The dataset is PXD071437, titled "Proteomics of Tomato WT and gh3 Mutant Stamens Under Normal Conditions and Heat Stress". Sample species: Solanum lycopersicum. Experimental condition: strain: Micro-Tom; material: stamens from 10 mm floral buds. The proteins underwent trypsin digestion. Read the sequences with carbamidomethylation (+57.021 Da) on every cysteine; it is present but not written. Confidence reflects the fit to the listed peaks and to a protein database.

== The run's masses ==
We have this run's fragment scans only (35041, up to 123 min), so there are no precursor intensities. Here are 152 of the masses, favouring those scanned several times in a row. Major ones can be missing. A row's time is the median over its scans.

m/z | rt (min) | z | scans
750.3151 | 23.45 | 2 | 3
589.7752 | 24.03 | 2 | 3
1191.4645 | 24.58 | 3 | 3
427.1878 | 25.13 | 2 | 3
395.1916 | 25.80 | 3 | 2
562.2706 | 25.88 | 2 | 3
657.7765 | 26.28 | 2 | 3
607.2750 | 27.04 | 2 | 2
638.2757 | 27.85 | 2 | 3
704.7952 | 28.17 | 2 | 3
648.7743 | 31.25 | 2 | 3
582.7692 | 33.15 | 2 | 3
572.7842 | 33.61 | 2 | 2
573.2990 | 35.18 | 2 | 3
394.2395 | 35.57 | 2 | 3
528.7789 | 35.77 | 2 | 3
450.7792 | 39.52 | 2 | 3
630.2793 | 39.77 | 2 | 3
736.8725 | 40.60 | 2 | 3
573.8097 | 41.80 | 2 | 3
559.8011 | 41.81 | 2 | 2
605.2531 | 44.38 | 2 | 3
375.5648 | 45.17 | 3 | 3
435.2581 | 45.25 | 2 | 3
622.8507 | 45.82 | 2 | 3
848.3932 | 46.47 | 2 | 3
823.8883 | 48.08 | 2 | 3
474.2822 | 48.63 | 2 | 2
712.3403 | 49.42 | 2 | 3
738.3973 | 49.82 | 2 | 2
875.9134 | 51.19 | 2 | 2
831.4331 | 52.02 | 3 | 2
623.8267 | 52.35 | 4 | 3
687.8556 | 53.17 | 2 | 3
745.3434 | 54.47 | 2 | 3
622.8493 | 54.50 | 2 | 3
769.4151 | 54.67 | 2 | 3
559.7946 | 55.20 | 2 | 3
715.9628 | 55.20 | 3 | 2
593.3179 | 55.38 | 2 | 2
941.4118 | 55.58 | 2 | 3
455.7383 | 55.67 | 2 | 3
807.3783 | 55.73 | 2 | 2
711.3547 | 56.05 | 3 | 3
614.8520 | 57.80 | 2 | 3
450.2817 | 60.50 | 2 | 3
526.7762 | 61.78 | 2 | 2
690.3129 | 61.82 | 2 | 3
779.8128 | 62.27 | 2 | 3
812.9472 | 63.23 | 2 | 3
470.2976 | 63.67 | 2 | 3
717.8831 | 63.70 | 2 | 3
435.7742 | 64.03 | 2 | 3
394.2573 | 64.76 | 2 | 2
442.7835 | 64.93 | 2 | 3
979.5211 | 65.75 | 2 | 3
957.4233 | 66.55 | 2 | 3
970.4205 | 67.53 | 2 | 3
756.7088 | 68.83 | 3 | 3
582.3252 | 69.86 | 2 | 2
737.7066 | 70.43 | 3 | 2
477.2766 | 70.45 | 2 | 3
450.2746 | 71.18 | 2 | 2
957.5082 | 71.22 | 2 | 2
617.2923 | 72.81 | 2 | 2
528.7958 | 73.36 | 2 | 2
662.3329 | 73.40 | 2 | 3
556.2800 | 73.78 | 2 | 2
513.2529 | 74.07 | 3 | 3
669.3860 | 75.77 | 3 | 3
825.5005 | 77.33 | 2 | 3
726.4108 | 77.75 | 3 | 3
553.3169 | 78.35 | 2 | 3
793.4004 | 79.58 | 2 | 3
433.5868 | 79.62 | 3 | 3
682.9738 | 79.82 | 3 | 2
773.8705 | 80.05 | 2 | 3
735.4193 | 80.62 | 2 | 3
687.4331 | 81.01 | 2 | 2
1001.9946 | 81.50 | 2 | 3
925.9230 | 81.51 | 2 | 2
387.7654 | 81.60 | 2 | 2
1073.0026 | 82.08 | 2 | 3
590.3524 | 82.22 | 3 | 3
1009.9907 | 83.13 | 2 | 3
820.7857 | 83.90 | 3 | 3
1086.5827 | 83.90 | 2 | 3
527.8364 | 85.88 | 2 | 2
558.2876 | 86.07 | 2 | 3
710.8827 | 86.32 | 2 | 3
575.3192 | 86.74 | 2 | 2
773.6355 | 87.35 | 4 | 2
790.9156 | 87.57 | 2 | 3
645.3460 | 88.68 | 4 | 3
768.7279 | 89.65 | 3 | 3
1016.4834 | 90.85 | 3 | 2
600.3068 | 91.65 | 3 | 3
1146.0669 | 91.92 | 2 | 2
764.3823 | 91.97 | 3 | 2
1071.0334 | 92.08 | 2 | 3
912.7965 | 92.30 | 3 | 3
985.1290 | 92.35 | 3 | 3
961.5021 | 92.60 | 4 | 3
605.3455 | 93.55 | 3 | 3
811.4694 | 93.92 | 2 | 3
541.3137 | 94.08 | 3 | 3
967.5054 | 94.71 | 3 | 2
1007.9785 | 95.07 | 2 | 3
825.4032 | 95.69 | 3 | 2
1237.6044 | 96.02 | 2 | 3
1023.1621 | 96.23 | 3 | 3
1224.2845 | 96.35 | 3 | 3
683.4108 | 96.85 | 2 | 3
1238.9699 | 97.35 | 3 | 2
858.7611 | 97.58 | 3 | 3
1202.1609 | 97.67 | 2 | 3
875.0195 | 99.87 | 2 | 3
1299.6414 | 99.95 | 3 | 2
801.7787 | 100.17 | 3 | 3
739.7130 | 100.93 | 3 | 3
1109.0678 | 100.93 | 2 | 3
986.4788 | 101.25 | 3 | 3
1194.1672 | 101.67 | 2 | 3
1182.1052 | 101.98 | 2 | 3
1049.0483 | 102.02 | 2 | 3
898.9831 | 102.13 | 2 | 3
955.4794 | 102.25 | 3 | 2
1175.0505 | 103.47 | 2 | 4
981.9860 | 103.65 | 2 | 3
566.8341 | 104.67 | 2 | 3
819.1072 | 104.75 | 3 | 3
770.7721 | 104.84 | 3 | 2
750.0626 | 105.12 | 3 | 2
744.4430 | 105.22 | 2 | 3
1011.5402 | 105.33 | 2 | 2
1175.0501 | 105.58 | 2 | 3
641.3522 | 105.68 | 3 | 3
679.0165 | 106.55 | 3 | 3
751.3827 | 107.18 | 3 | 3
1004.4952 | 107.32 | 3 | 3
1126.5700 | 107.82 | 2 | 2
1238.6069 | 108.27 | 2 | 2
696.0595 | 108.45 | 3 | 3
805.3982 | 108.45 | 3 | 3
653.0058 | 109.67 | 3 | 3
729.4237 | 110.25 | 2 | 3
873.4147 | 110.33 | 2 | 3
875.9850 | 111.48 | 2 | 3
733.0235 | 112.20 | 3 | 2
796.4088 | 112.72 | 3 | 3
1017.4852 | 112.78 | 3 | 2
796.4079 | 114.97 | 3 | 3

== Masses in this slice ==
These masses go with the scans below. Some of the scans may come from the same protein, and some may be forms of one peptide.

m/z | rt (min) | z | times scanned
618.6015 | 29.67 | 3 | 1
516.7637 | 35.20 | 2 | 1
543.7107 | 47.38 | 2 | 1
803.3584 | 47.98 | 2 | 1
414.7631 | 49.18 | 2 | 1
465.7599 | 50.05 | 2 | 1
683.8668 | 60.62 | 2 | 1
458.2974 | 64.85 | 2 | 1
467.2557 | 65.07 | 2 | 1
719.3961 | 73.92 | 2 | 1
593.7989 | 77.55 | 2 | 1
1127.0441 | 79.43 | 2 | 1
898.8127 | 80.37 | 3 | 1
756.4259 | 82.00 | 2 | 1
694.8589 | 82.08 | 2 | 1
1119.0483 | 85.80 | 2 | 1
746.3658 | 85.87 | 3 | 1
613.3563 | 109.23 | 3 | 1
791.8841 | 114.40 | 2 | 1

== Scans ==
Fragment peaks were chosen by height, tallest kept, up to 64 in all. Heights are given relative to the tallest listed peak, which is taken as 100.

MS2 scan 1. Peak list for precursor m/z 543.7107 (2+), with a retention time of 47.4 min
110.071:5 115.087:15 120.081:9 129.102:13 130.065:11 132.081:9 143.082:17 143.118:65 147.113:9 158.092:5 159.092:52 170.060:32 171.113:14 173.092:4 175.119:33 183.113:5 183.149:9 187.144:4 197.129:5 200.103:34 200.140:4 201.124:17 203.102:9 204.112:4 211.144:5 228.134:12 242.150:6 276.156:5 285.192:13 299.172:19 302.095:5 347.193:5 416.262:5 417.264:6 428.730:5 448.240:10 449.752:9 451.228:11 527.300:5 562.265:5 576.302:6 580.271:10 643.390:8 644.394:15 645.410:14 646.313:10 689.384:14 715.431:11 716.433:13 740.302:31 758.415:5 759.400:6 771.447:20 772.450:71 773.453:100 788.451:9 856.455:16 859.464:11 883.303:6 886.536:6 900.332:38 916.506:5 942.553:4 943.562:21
Fragment matches:
y1: 175.119
y3: 451.228
y4: 580.271
y5: 740.302
y6: 900.332
y1-NH3: 158.092
y4-H2O: 562.265
y6-NH3: 883.303
immonium F: 120.081
immonium W: 159.092
Candidate sequences: {"WCCEFER": 0.99}
Probable co-eluting peptide: AAGIGAVQAVAR (2+, m/z 542.32): b2 143.082, b3 200.103, y4 416.262, y6 643.390, y8 771.447

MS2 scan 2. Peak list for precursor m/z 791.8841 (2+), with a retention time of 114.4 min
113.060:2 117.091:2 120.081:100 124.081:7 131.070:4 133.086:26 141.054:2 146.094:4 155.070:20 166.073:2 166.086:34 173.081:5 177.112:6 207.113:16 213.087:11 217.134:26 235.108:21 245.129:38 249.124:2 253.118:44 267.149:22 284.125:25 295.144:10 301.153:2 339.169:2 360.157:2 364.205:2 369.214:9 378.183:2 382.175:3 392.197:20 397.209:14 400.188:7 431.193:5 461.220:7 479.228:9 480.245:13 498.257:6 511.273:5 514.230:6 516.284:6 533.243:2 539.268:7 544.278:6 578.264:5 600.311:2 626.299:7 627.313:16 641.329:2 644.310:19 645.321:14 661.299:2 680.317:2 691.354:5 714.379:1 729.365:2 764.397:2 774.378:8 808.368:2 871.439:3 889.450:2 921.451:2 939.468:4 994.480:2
Fragment matches:
y1: 166.086
y2: 253.118
y3: 400.188
y5: 644.310
b2: 295.144
b3: 392.197
b5: 578.264
b6: 691.354
b8: 939.468
y2-H2O: 235.108
y3-H2O: 382.175
y5-H2O: 626.299
b7-H2O: 774.378
b8-H2O: 921.451
a2: 267.149
a3: 364.205
internal PD: 213.087
internal FP-CO: 217.134
internal FP: 245.129
internal TF: 249.124
internal PDA: 284.125
internal FPD: 360.157
internal PDAL: 397.209
internal FPDA: 431.193
internal PFFS: 479.228
internal PDALT: 498.257
internal FPFF: 539.268
internal PDALTF: 645.321
immonium F: 120.081
Candidate sequences: {"FFPDALTFPFFSF": 0.99}

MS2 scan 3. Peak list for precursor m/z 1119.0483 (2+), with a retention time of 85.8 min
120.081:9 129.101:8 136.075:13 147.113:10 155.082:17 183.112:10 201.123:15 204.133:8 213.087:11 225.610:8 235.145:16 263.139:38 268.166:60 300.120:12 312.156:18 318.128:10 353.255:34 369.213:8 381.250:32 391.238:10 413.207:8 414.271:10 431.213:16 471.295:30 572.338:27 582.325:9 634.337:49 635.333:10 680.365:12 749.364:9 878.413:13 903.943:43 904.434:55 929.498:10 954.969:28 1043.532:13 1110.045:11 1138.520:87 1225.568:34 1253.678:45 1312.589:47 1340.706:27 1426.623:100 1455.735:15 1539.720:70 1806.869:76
Fragment matches:
y1: 147.113
y3: 391.238
y5: 634.337
y6: 749.364
y7: 878.413
y9: 1138.520
y10: 1225.568
y11: 1312.589
y12: 1426.623
y13: 1539.720
y16: 1806.869
y16(2+): 903.943
b2: 201.123
b4: 431.213
y1-H2O: 129.101
b2-H2O: 183.112
b3-H2O: 312.156
b4-H2O: 413.207
b7-H2O: 680.365
prec-H2O(2+): 1110.045
internal PG: 155.082
internal PGL: 268.166
internal WM: 318.128
internal TPGL: 369.213
internal PGLI: 381.250
internal PGLINS: 582.325
immonium Y: 136.075
Candidate sequences: {"LSETPGLINSSPYEDGWMIK": 0.99}

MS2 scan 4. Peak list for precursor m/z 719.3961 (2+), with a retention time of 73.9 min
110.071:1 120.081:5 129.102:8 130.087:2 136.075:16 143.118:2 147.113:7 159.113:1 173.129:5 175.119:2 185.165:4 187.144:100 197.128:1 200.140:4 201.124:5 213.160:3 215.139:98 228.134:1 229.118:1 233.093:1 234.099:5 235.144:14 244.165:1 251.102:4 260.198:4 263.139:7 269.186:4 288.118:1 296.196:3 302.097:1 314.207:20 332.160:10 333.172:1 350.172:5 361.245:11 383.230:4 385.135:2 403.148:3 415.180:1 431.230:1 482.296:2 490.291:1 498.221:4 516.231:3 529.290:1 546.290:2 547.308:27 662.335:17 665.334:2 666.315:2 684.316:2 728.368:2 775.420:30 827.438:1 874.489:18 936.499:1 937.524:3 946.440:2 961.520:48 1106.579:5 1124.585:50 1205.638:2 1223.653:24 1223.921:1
Fragment matches:
y1: 147.113
y2: 260.198
y3: 361.245
y4: 490.291
y5: 547.308
y6: 662.335
y7: 775.420
y8: 874.489
y9: 961.520
y10: 1124.585
y11: 1223.653
b2: 215.139
b3: 314.207
y1-H2O: 129.102
y1-NH3: 130.087
y10-H2O: 1106.579
y11-H2O: 1205.638
b2-H2O: 197.128
b3-H2O: 296.196
b5-H2O: 546.290
a2: 187.144
internal LV-CO: 185.165
internal ID-CO: 201.124
internal LV: 213.160
internal ID: 229.118
internal YS-H2O: 233.093
internal VY-CO: 235.144
internal YS: 251.102
internal VY: 263.139
internal GET: 288.118
internal DGE: 302.097
internal VYS-H2O: 332.160
internal VYS: 350.172
internal DGET: 403.148
internal IDGE: 415.180
immonium Y: 136.075
Candidate sequences: {"TLVYSVIDGETLK": 0.99}

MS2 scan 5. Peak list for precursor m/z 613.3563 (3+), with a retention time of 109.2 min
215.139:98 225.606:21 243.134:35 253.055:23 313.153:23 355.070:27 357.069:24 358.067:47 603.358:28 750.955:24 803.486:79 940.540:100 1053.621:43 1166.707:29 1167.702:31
Fragment matches:
y5: 603.358
y7: 803.486
y8: 940.540
y9: 1053.621
y10: 1166.707
b2: 243.134
a2: 215.139
y10+i: 1167.702
Candidate sequences: {"IESATAVLLHSLAFLPR": 0.90}

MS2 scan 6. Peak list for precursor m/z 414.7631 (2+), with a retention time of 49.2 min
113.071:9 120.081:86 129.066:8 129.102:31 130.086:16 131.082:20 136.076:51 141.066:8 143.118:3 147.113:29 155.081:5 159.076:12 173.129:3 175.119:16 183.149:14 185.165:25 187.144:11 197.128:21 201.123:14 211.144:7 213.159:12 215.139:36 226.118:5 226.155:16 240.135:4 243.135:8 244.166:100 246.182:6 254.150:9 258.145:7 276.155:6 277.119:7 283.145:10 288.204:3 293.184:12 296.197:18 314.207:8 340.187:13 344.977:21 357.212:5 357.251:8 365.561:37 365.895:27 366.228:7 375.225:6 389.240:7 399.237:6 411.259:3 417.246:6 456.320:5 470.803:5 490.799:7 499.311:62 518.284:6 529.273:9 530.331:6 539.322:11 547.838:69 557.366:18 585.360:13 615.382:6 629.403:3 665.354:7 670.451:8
Fragment matches:
y1: 147.113
y2: 244.166
y3: 357.251
y4: 456.320
y5: 557.366
y6: 670.451
b2: 159.076
b6: 585.360
y1-H2O: 129.102
y1-NH3: 130.086
y2-H2O: 226.155
b2-H2O: 141.066
b3-H2O: 254.150
a2: 131.082
internal LTV-H2O: 296.197
internal LTV: 314.207
internal TVIP: 411.259
Candidate sequences: {"GTLTVIPK": 0.99}

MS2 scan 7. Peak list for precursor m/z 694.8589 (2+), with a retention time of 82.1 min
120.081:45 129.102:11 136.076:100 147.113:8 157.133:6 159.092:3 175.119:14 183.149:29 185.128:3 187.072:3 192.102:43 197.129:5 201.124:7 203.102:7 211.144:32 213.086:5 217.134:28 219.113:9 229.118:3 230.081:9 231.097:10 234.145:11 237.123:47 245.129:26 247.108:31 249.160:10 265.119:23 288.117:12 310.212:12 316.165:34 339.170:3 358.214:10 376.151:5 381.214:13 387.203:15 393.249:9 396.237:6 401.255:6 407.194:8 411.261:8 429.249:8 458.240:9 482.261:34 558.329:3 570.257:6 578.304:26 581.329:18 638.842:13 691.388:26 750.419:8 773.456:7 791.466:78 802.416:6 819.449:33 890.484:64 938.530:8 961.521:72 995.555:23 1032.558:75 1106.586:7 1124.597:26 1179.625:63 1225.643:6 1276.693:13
Fragment matches:
y1: 147.113
y2: 234.145
y3: 381.214
y4: 482.261
y5: 581.329
y7: 791.466
y7(2+): 396.237
y8: 938.530
y9: 995.555
y10: 1124.597
y11: 1225.643
b2: 265.119
y1-H2O: 129.102
y7-H2O: 773.456
y10-H2O: 1106.586
b2-H2O: 247.108
b3-H2O: 376.151
a2: 237.123
internal TEG: 288.117
internal PLV: 310.212
internal PLVT: 411.261
internal PLVTF: 558.329
immonium F: 120.081
immonium Y: 136.076
Candidate sequences: {"YTEGFPLVTFSK": 0.99}
Probable co-eluting peptide: LPFAAAQIGQAFR (2+, m/z 695.39): y1 175.119, b2 211.144, b3 358.214, b4 429.249, y5 578.304, y6 691.388, y7 819.449, y8 890.484, y9 961.521, y10 1032.558, y11 1179.625

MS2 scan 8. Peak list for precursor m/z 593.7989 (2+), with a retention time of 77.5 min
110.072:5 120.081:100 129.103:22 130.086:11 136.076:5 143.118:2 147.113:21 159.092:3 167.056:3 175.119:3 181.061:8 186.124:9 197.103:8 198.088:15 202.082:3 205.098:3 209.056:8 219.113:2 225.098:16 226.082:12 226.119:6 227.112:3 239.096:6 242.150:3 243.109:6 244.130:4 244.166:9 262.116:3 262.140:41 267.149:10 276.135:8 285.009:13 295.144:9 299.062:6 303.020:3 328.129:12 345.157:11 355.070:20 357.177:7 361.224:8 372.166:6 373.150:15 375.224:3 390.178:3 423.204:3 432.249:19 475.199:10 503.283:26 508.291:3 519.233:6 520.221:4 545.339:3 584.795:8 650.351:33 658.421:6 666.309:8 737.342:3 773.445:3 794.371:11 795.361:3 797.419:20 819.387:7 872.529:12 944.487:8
Fragment matches:
y1: 147.113
y2: 262.140
y3: 375.224
y4: 432.249
y5: 503.283
y6: 650.351
y7: 797.419
y8: 944.487
b2: 243.109
b3: 390.178
y1-H2O: 129.103
y1-NH3: 130.086
y2-H2O: 244.130
b2-H2O: 225.098
b2-NH3: 226.082
b3-H2O: 372.166
b3-NH3: 373.150
b4-H2O: 519.233
b4-NH3: 520.221
b5-H2O: 666.309
b6-H2O: 737.342
prec-H2O(2+): 584.795
internal FA: 219.113
internal AGI: 242.150
internal FF-CO: 267.149
internal FAG: 276.135
internal FF: 295.144
internal AGID: 357.177
internal FFAG: 423.204
immonium F: 120.081
Candidate sequences: {"QNFFFAGIDK": 0.99}

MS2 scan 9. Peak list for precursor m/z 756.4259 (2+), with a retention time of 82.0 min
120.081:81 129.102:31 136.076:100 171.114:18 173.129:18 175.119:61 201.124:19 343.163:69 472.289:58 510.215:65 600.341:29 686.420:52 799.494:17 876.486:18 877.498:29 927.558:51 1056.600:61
Fragment matches:
y1: 175.119
y4: 472.289
y6: 686.420
y7: 799.494
y8: 927.558
y9: 1056.600
b3: 343.163
internal SL-CO: 173.129
internal SL: 201.124
Candidate sequences: {"LNDLEQITIPSLR": 0.99}

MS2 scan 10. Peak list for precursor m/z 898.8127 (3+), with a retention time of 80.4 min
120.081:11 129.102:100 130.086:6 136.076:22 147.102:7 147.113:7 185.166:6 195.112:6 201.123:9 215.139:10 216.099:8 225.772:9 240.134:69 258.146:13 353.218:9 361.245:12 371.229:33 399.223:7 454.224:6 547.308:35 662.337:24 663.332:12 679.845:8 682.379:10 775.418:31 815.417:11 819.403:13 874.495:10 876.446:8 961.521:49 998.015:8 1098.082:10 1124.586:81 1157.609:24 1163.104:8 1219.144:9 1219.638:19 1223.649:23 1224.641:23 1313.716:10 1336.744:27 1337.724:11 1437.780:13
Against scan 4, the neutral mass is about 1256.64 Da heavier. Recurring here: scan 4's y3, y5, y6, y7, y8, y9, y10 and y11.
Fragment matches:
y1: 147.113
y3: 361.245
y5: 547.308
y6: 662.337
y7: 775.418
y8: 874.495
y9: 961.521
y10: 1124.586
y11: 1223.649
y12: 1336.744
y13: 1437.780
y18(2+): 998.015
y20(2+): 1098.082
y22(2+): 1219.144
b2: 258.146
b3: 371.229
b7: 815.417
b12(2+): 679.845
y1-H2O: 129.102
y1-NH3: 130.086
b2-H2O: 240.134
b3-H2O: 353.218
b6-H2O: 682.379
internal SI: 201.123
internal TL: 215.139
immonium Y: 136.076
y22(2+)+i: 1219.638
Candidate sequences: {"EKIESIDEANKTLVYSVIDGETLK": 0.90}

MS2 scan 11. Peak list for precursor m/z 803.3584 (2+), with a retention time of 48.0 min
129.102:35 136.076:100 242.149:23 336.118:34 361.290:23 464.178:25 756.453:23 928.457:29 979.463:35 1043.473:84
Fragment matches:
y8: 928.457
y9: 1043.473
b3: 336.118
b4: 464.178
y1-H2O: 129.102
immonium Y: 136.076
Candidate sequences: {"YGDQVDTYGEM[Oxidation]AIK": 0.90}

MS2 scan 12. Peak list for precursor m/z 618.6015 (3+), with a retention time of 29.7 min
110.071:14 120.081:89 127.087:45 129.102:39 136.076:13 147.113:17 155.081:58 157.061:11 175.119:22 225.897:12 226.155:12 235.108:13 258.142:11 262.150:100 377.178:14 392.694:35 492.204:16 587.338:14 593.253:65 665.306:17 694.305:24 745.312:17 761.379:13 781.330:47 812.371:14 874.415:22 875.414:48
Fragment matches:
y1: 175.119
y2: 262.150
y3: 377.178
y4: 492.204
y5: 593.253
y6: 694.305
y7: 781.330
b6: 665.306
b7: 812.371
internal FS: 235.108
immonium H: 110.071
immonium F: 120.081
Candidate sequences: {"ALNHNDFSSSSTTDDSR": 0.99}

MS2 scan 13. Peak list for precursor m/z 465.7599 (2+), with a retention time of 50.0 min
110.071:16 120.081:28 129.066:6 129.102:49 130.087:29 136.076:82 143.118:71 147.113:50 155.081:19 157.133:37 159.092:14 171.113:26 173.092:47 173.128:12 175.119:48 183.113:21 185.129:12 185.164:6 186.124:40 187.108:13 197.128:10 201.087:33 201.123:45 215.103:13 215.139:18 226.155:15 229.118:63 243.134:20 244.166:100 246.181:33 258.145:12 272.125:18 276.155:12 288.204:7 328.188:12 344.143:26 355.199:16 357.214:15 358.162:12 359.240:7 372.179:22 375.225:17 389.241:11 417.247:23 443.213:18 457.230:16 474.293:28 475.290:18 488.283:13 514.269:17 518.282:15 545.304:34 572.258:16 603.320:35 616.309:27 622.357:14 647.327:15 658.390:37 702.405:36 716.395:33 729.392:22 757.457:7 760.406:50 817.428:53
Fragment matches:
y1: 147.113
y2: 246.181
y3: 375.225
y4: 474.293
y6: 702.405
y7: 817.428
b2: 229.118
b3: 328.188
b4: 457.230
y1-H2O: 129.102
y1-NH3: 130.087
y3-H2O: 357.214
a2: 201.123
internal DVE: 344.143
internal EVE: 358.162
internal DVEV: 443.213
Candidate sequences: {"IDVEVEVK": 0.98}

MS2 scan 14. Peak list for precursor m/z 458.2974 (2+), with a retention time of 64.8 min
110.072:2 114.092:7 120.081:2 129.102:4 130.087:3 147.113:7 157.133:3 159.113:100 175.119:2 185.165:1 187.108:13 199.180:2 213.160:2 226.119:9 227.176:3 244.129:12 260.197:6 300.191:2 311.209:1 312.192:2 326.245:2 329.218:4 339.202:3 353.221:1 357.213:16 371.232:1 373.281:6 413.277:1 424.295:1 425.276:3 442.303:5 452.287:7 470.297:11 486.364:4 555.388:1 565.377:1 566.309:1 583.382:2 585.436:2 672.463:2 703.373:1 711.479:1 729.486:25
Fragment matches:
y1: 147.113
y2: 260.197
y3: 373.281
y4: 486.364
y5: 585.436
y6: 672.463
y7: 729.486
b2: 187.108
b3: 244.129
y1-H2O: 129.102
y1-NH3: 130.087
y7-H2O: 711.479
b3-H2O: 226.119
a2: 159.113
internal VL-CO: 185.165
internal LL-CO: 199.180
internal VL: 213.160
internal LL: 227.176
internal SVL: 300.191
internal VLL: 326.245
internal GSVL: 357.213
internal SVLL: 413.277
Candidate sequences: {"SVGSVLLIK": 0.99}

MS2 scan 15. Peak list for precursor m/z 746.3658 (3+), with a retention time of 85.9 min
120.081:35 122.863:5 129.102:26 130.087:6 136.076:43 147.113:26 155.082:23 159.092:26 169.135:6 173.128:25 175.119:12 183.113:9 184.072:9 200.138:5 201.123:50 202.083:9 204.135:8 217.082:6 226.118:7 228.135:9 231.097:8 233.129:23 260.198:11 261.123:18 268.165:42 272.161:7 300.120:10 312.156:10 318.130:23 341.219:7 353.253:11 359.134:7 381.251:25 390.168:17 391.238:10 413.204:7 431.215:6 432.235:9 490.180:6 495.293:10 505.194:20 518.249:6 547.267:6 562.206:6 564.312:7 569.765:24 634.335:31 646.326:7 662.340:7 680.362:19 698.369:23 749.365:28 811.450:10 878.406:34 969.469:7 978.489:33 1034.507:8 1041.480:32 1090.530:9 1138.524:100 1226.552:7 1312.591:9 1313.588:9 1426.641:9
Same neutral mass as scan 3, at another charge and at about the same time. The peaks in common include scan 3's y1, y3, y5, y6, y7, y9, y11 and y12.
Fragment matches:
y1: 147.113
y2: 260.198
y3: 391.238
y5: 634.335
y6: 749.365
y7: 878.406
y8: 1041.480
y9: 1138.524
y9(2+): 569.765
y11: 1312.591
y12: 1426.641
b2: 201.123
b4: 431.215
b7: 698.369
b8: 811.450
y1-H2O: 129.102
y1-NH3: 130.087
b2-H2O: 183.113
b3-H2O: 312.156
b4-H2O: 413.204
b7-H2O: 680.362
a2: 173.128
internal PG: 155.082
internal NS-H2O: 184.072
internal IN-CO: 200.138
internal NS: 202.083
internal SE: 217.082
internal IN: 228.135
internal ET: 231.097
internal PY-CO: 233.129
internal PY: 261.123
internal PGL: 268.165
internal SET-H2O: 300.120
internal SET: 318.130
internal LIN: 341.219
internal DGW: 359.134
internal PGLI: 381.251
internal PYE: 390.168
internal PGLIN: 495.293
internal PYED: 505.194
immonium Y: 136.076
immonium W: 159.092
y11+i: 1313.588
Candidate sequences: {"LSETPGLINSSPYEDGWMIK": 0.99}

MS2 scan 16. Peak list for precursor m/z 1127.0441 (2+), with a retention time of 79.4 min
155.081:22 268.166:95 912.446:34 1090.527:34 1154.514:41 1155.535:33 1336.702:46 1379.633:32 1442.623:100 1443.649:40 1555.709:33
Compared with scan 3, this peptide measures about 15.99 Da heavier. Moved by the same mass: scan 3's y9 to 1154.514, y12 to 1442.623, y13 to 1555.709.
Fragment matches:
y9: 1154.514
y12: 1442.623
y13: 1555.709
y9-CH4SO: 1090.527
internal PGL: 268.166
Candidate sequences: {"LSETPGLINSSPYEDGWM[Oxidation]IK": 0.60}

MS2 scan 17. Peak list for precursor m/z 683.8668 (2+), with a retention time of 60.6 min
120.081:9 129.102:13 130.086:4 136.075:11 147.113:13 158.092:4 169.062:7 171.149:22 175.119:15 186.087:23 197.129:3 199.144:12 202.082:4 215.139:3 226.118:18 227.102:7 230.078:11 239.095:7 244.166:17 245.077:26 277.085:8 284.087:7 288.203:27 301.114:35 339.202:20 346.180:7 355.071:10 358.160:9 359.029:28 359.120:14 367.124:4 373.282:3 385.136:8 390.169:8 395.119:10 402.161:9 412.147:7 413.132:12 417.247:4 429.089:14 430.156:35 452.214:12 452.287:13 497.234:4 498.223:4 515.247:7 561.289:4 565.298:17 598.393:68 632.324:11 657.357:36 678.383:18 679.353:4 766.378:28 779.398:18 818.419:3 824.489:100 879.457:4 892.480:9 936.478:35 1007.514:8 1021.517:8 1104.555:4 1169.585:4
Fragment matches:
y1: 147.113
y3: 373.282
y5: 598.393
y7: 824.489
b2: 186.087
b3: 301.114
b4: 430.156
y1-H2O: 129.102
y1-NH3: 130.086
b2-NH3: 169.062
b3-NH3: 284.087
b4-H2O: 412.147
b4-NH3: 413.132
a2: 158.092
a4: 402.161
internal PQI: 339.202
internal DEI: 358.160
internal NDE: 359.120
internal PEPQ: 452.214
internal PQII: 452.287
internal PEPQI: 565.298
internal PEPQII: 678.383
Candidate sequences: {"ANDEIPEPQIIK": 0.99}
Probable co-eluting peptide: ASSNAGLSFDEIR (2+, m/z 683.83): y1 175.119, y2 288.203, y3 417.247, y6 766.378, y7 879.457, y8 936.478, y9 1007.514

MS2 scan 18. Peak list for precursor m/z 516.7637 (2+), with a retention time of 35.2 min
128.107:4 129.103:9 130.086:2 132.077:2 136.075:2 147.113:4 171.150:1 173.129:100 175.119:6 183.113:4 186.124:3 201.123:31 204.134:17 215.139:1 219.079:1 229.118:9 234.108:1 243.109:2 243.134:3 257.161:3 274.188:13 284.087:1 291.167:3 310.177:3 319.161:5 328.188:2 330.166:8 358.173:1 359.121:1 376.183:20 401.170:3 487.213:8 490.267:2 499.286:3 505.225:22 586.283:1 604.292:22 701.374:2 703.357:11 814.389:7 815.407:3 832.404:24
Fragment matches:
y1: 147.113
y2: 204.134
y3: 319.161
y4: 376.183
y5: 505.225
y6: 604.292
y7: 703.357
y8: 832.404
b2: 201.123
b3: 330.166
y1-H2O: 129.103
y1-NH3: 130.086
y2-H2O: 186.124
y4-H2O: 358.173
y5-H2O: 487.213
y6-H2O: 586.283
y8-H2O: 814.389
b2-H2O: 183.113
a2: 173.129
internal IE-CO: 215.139
internal EV: 229.118
internal IE: 243.134
internal EVV-H2O: 310.177
internal EVV: 328.188
internal EGDG: 359.121
Candidate sequences: {"SIEVVEGDGK": 0.99}

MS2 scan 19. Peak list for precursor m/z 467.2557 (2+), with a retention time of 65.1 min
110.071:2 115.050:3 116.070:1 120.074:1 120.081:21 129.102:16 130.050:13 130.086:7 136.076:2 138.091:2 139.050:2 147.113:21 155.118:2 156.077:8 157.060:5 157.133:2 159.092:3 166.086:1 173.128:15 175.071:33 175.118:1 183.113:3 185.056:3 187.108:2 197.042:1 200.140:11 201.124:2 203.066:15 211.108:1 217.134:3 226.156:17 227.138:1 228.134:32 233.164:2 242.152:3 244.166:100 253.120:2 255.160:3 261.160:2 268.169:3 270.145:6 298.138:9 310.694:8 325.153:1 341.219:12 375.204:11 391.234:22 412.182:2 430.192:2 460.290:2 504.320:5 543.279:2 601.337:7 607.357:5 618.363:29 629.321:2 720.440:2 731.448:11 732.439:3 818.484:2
Fragment matches:
y1: 147.113
y2: 244.166
y3: 391.234
y4: 504.320
y5: 618.363
y6: 731.448
y7: 818.484
b2: 203.066
b4: 430.192
b5: 543.279
y1-H2O: 129.102
y1-NH3: 130.086
y2-H2O: 226.156
y2-NH3: 227.138
y5-NH3: 601.337
b2-H2O: 185.056
b3-H2O: 298.138
b4-H2O: 412.182
a2: 175.071
internal SI-CO: 173.128
internal SI-H2O: 183.113
internal IN-CO: 200.140
internal SI: 201.124
internal IN: 228.134
internal LF-CO: 233.164
internal LF: 261.160
internal INL: 341.219
internal NLF: 375.204
immonium F: 120.081
Candidate sequences: {"DSINLFPK": 0.99}

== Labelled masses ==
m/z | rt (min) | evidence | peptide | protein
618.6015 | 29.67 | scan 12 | ALNHNDFSSSSTTDDSR | Reticulon-like protein (A0A3Q7H4W9)
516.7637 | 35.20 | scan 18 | SIEVVEGDGK | Bet v I/Major latex protein domain-containing protein (A0A3Q7GDF2)
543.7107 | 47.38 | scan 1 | WCCEFER | Bet v I/Major latex protein domain-containing protein (A0A3Q7GDF2)
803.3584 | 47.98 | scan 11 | YGDQVDTYGEM[Oxidation]AIK | Reticulon-like protein (A0A3Q7H4W9)
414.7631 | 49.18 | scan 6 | GTLTVIPK | Bet v I/Major latex protein domain-containing protein (A0A3Q7GDF2)
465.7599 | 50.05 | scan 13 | IDVEVEVK | Bet v I/Major latex protein domain-containing protein (A0A3Q7GDF2)
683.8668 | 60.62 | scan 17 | ANDEIPEPQIIK | Bet v I/Major latex protein domain-containing protein (A0A3Q7GDF2)
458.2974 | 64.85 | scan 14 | SVGSVLLIK | Bet v I/Major latex protein domain-containing protein (A0A3Q7GDF2)
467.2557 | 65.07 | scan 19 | DSINLFPK | Bet v I/Major latex protein domain-containing protein (A0A3Q7GDF2)
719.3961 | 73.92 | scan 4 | TLVYSVIDGETLK | Bet v I/Major latex protein domain-containing protein (A0A3Q7GDF2)
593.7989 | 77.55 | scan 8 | QNFFFAGIDK | 3-hydroxyacyl-[acyl-carrier-protein] dehydratase (A0A3Q7ER18)
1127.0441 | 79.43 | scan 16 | LSETPGLINSSPYEDGWM[Oxidation]IK (uncertain) | Glycine cleavage system H protein (A0A3Q7GUA2), if the peptide is right
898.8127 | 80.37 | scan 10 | EKIESIDEANKTLVYSVIDGETLK | Bet v I/Major latex protein domain-containing protein (A0A3Q7GDF2)
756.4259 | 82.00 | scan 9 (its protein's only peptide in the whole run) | LNDLEQITIPSLR | Uncharacterized protein (A0A3Q7IXQ3) (rests on one peptide)
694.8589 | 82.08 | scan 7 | YTEGFPLVTFSK | Bet v I/Major latex protein domain-containing protein (A0A3Q7GDF2)
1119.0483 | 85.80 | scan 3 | LSETPGLINSSPYEDGWMIK | Glycine cleavage system H protein (A0A3Q7GUA2)
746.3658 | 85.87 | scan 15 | LSETPGLINSSPYEDGWMIK | Glycine cleavage system H protein (A0A3Q7GUA2)
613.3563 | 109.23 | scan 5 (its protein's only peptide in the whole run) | IESATAVLLHSLAFLPR | D-isomer specific 2-hydroxyacid dehydrogenase NAD-binding domain-containing protein (A0A3Q7ELD9) (rests on one peptide)
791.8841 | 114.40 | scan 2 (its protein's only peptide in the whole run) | FFPDALTFPFFSF | psaJ (rests on one peptide)

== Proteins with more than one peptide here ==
- Scans 1, 4, 6, 7, 10, 13, 14, 17, 18 and 19: 10 peptides of Bet v I/Major latex protein domain-containing protein (LOC101259244, A0A3Q7GDF2). These scans cover residues 8-15, 27-34, 42-96, 103-110 and 118-136 of its 153 residues.
- Scans 11 and 12: 2 peptides of Reticulon-like protein (A0A3Q7H4W9). These scans cover residues 528-544 and 728-741 of its 769 residues.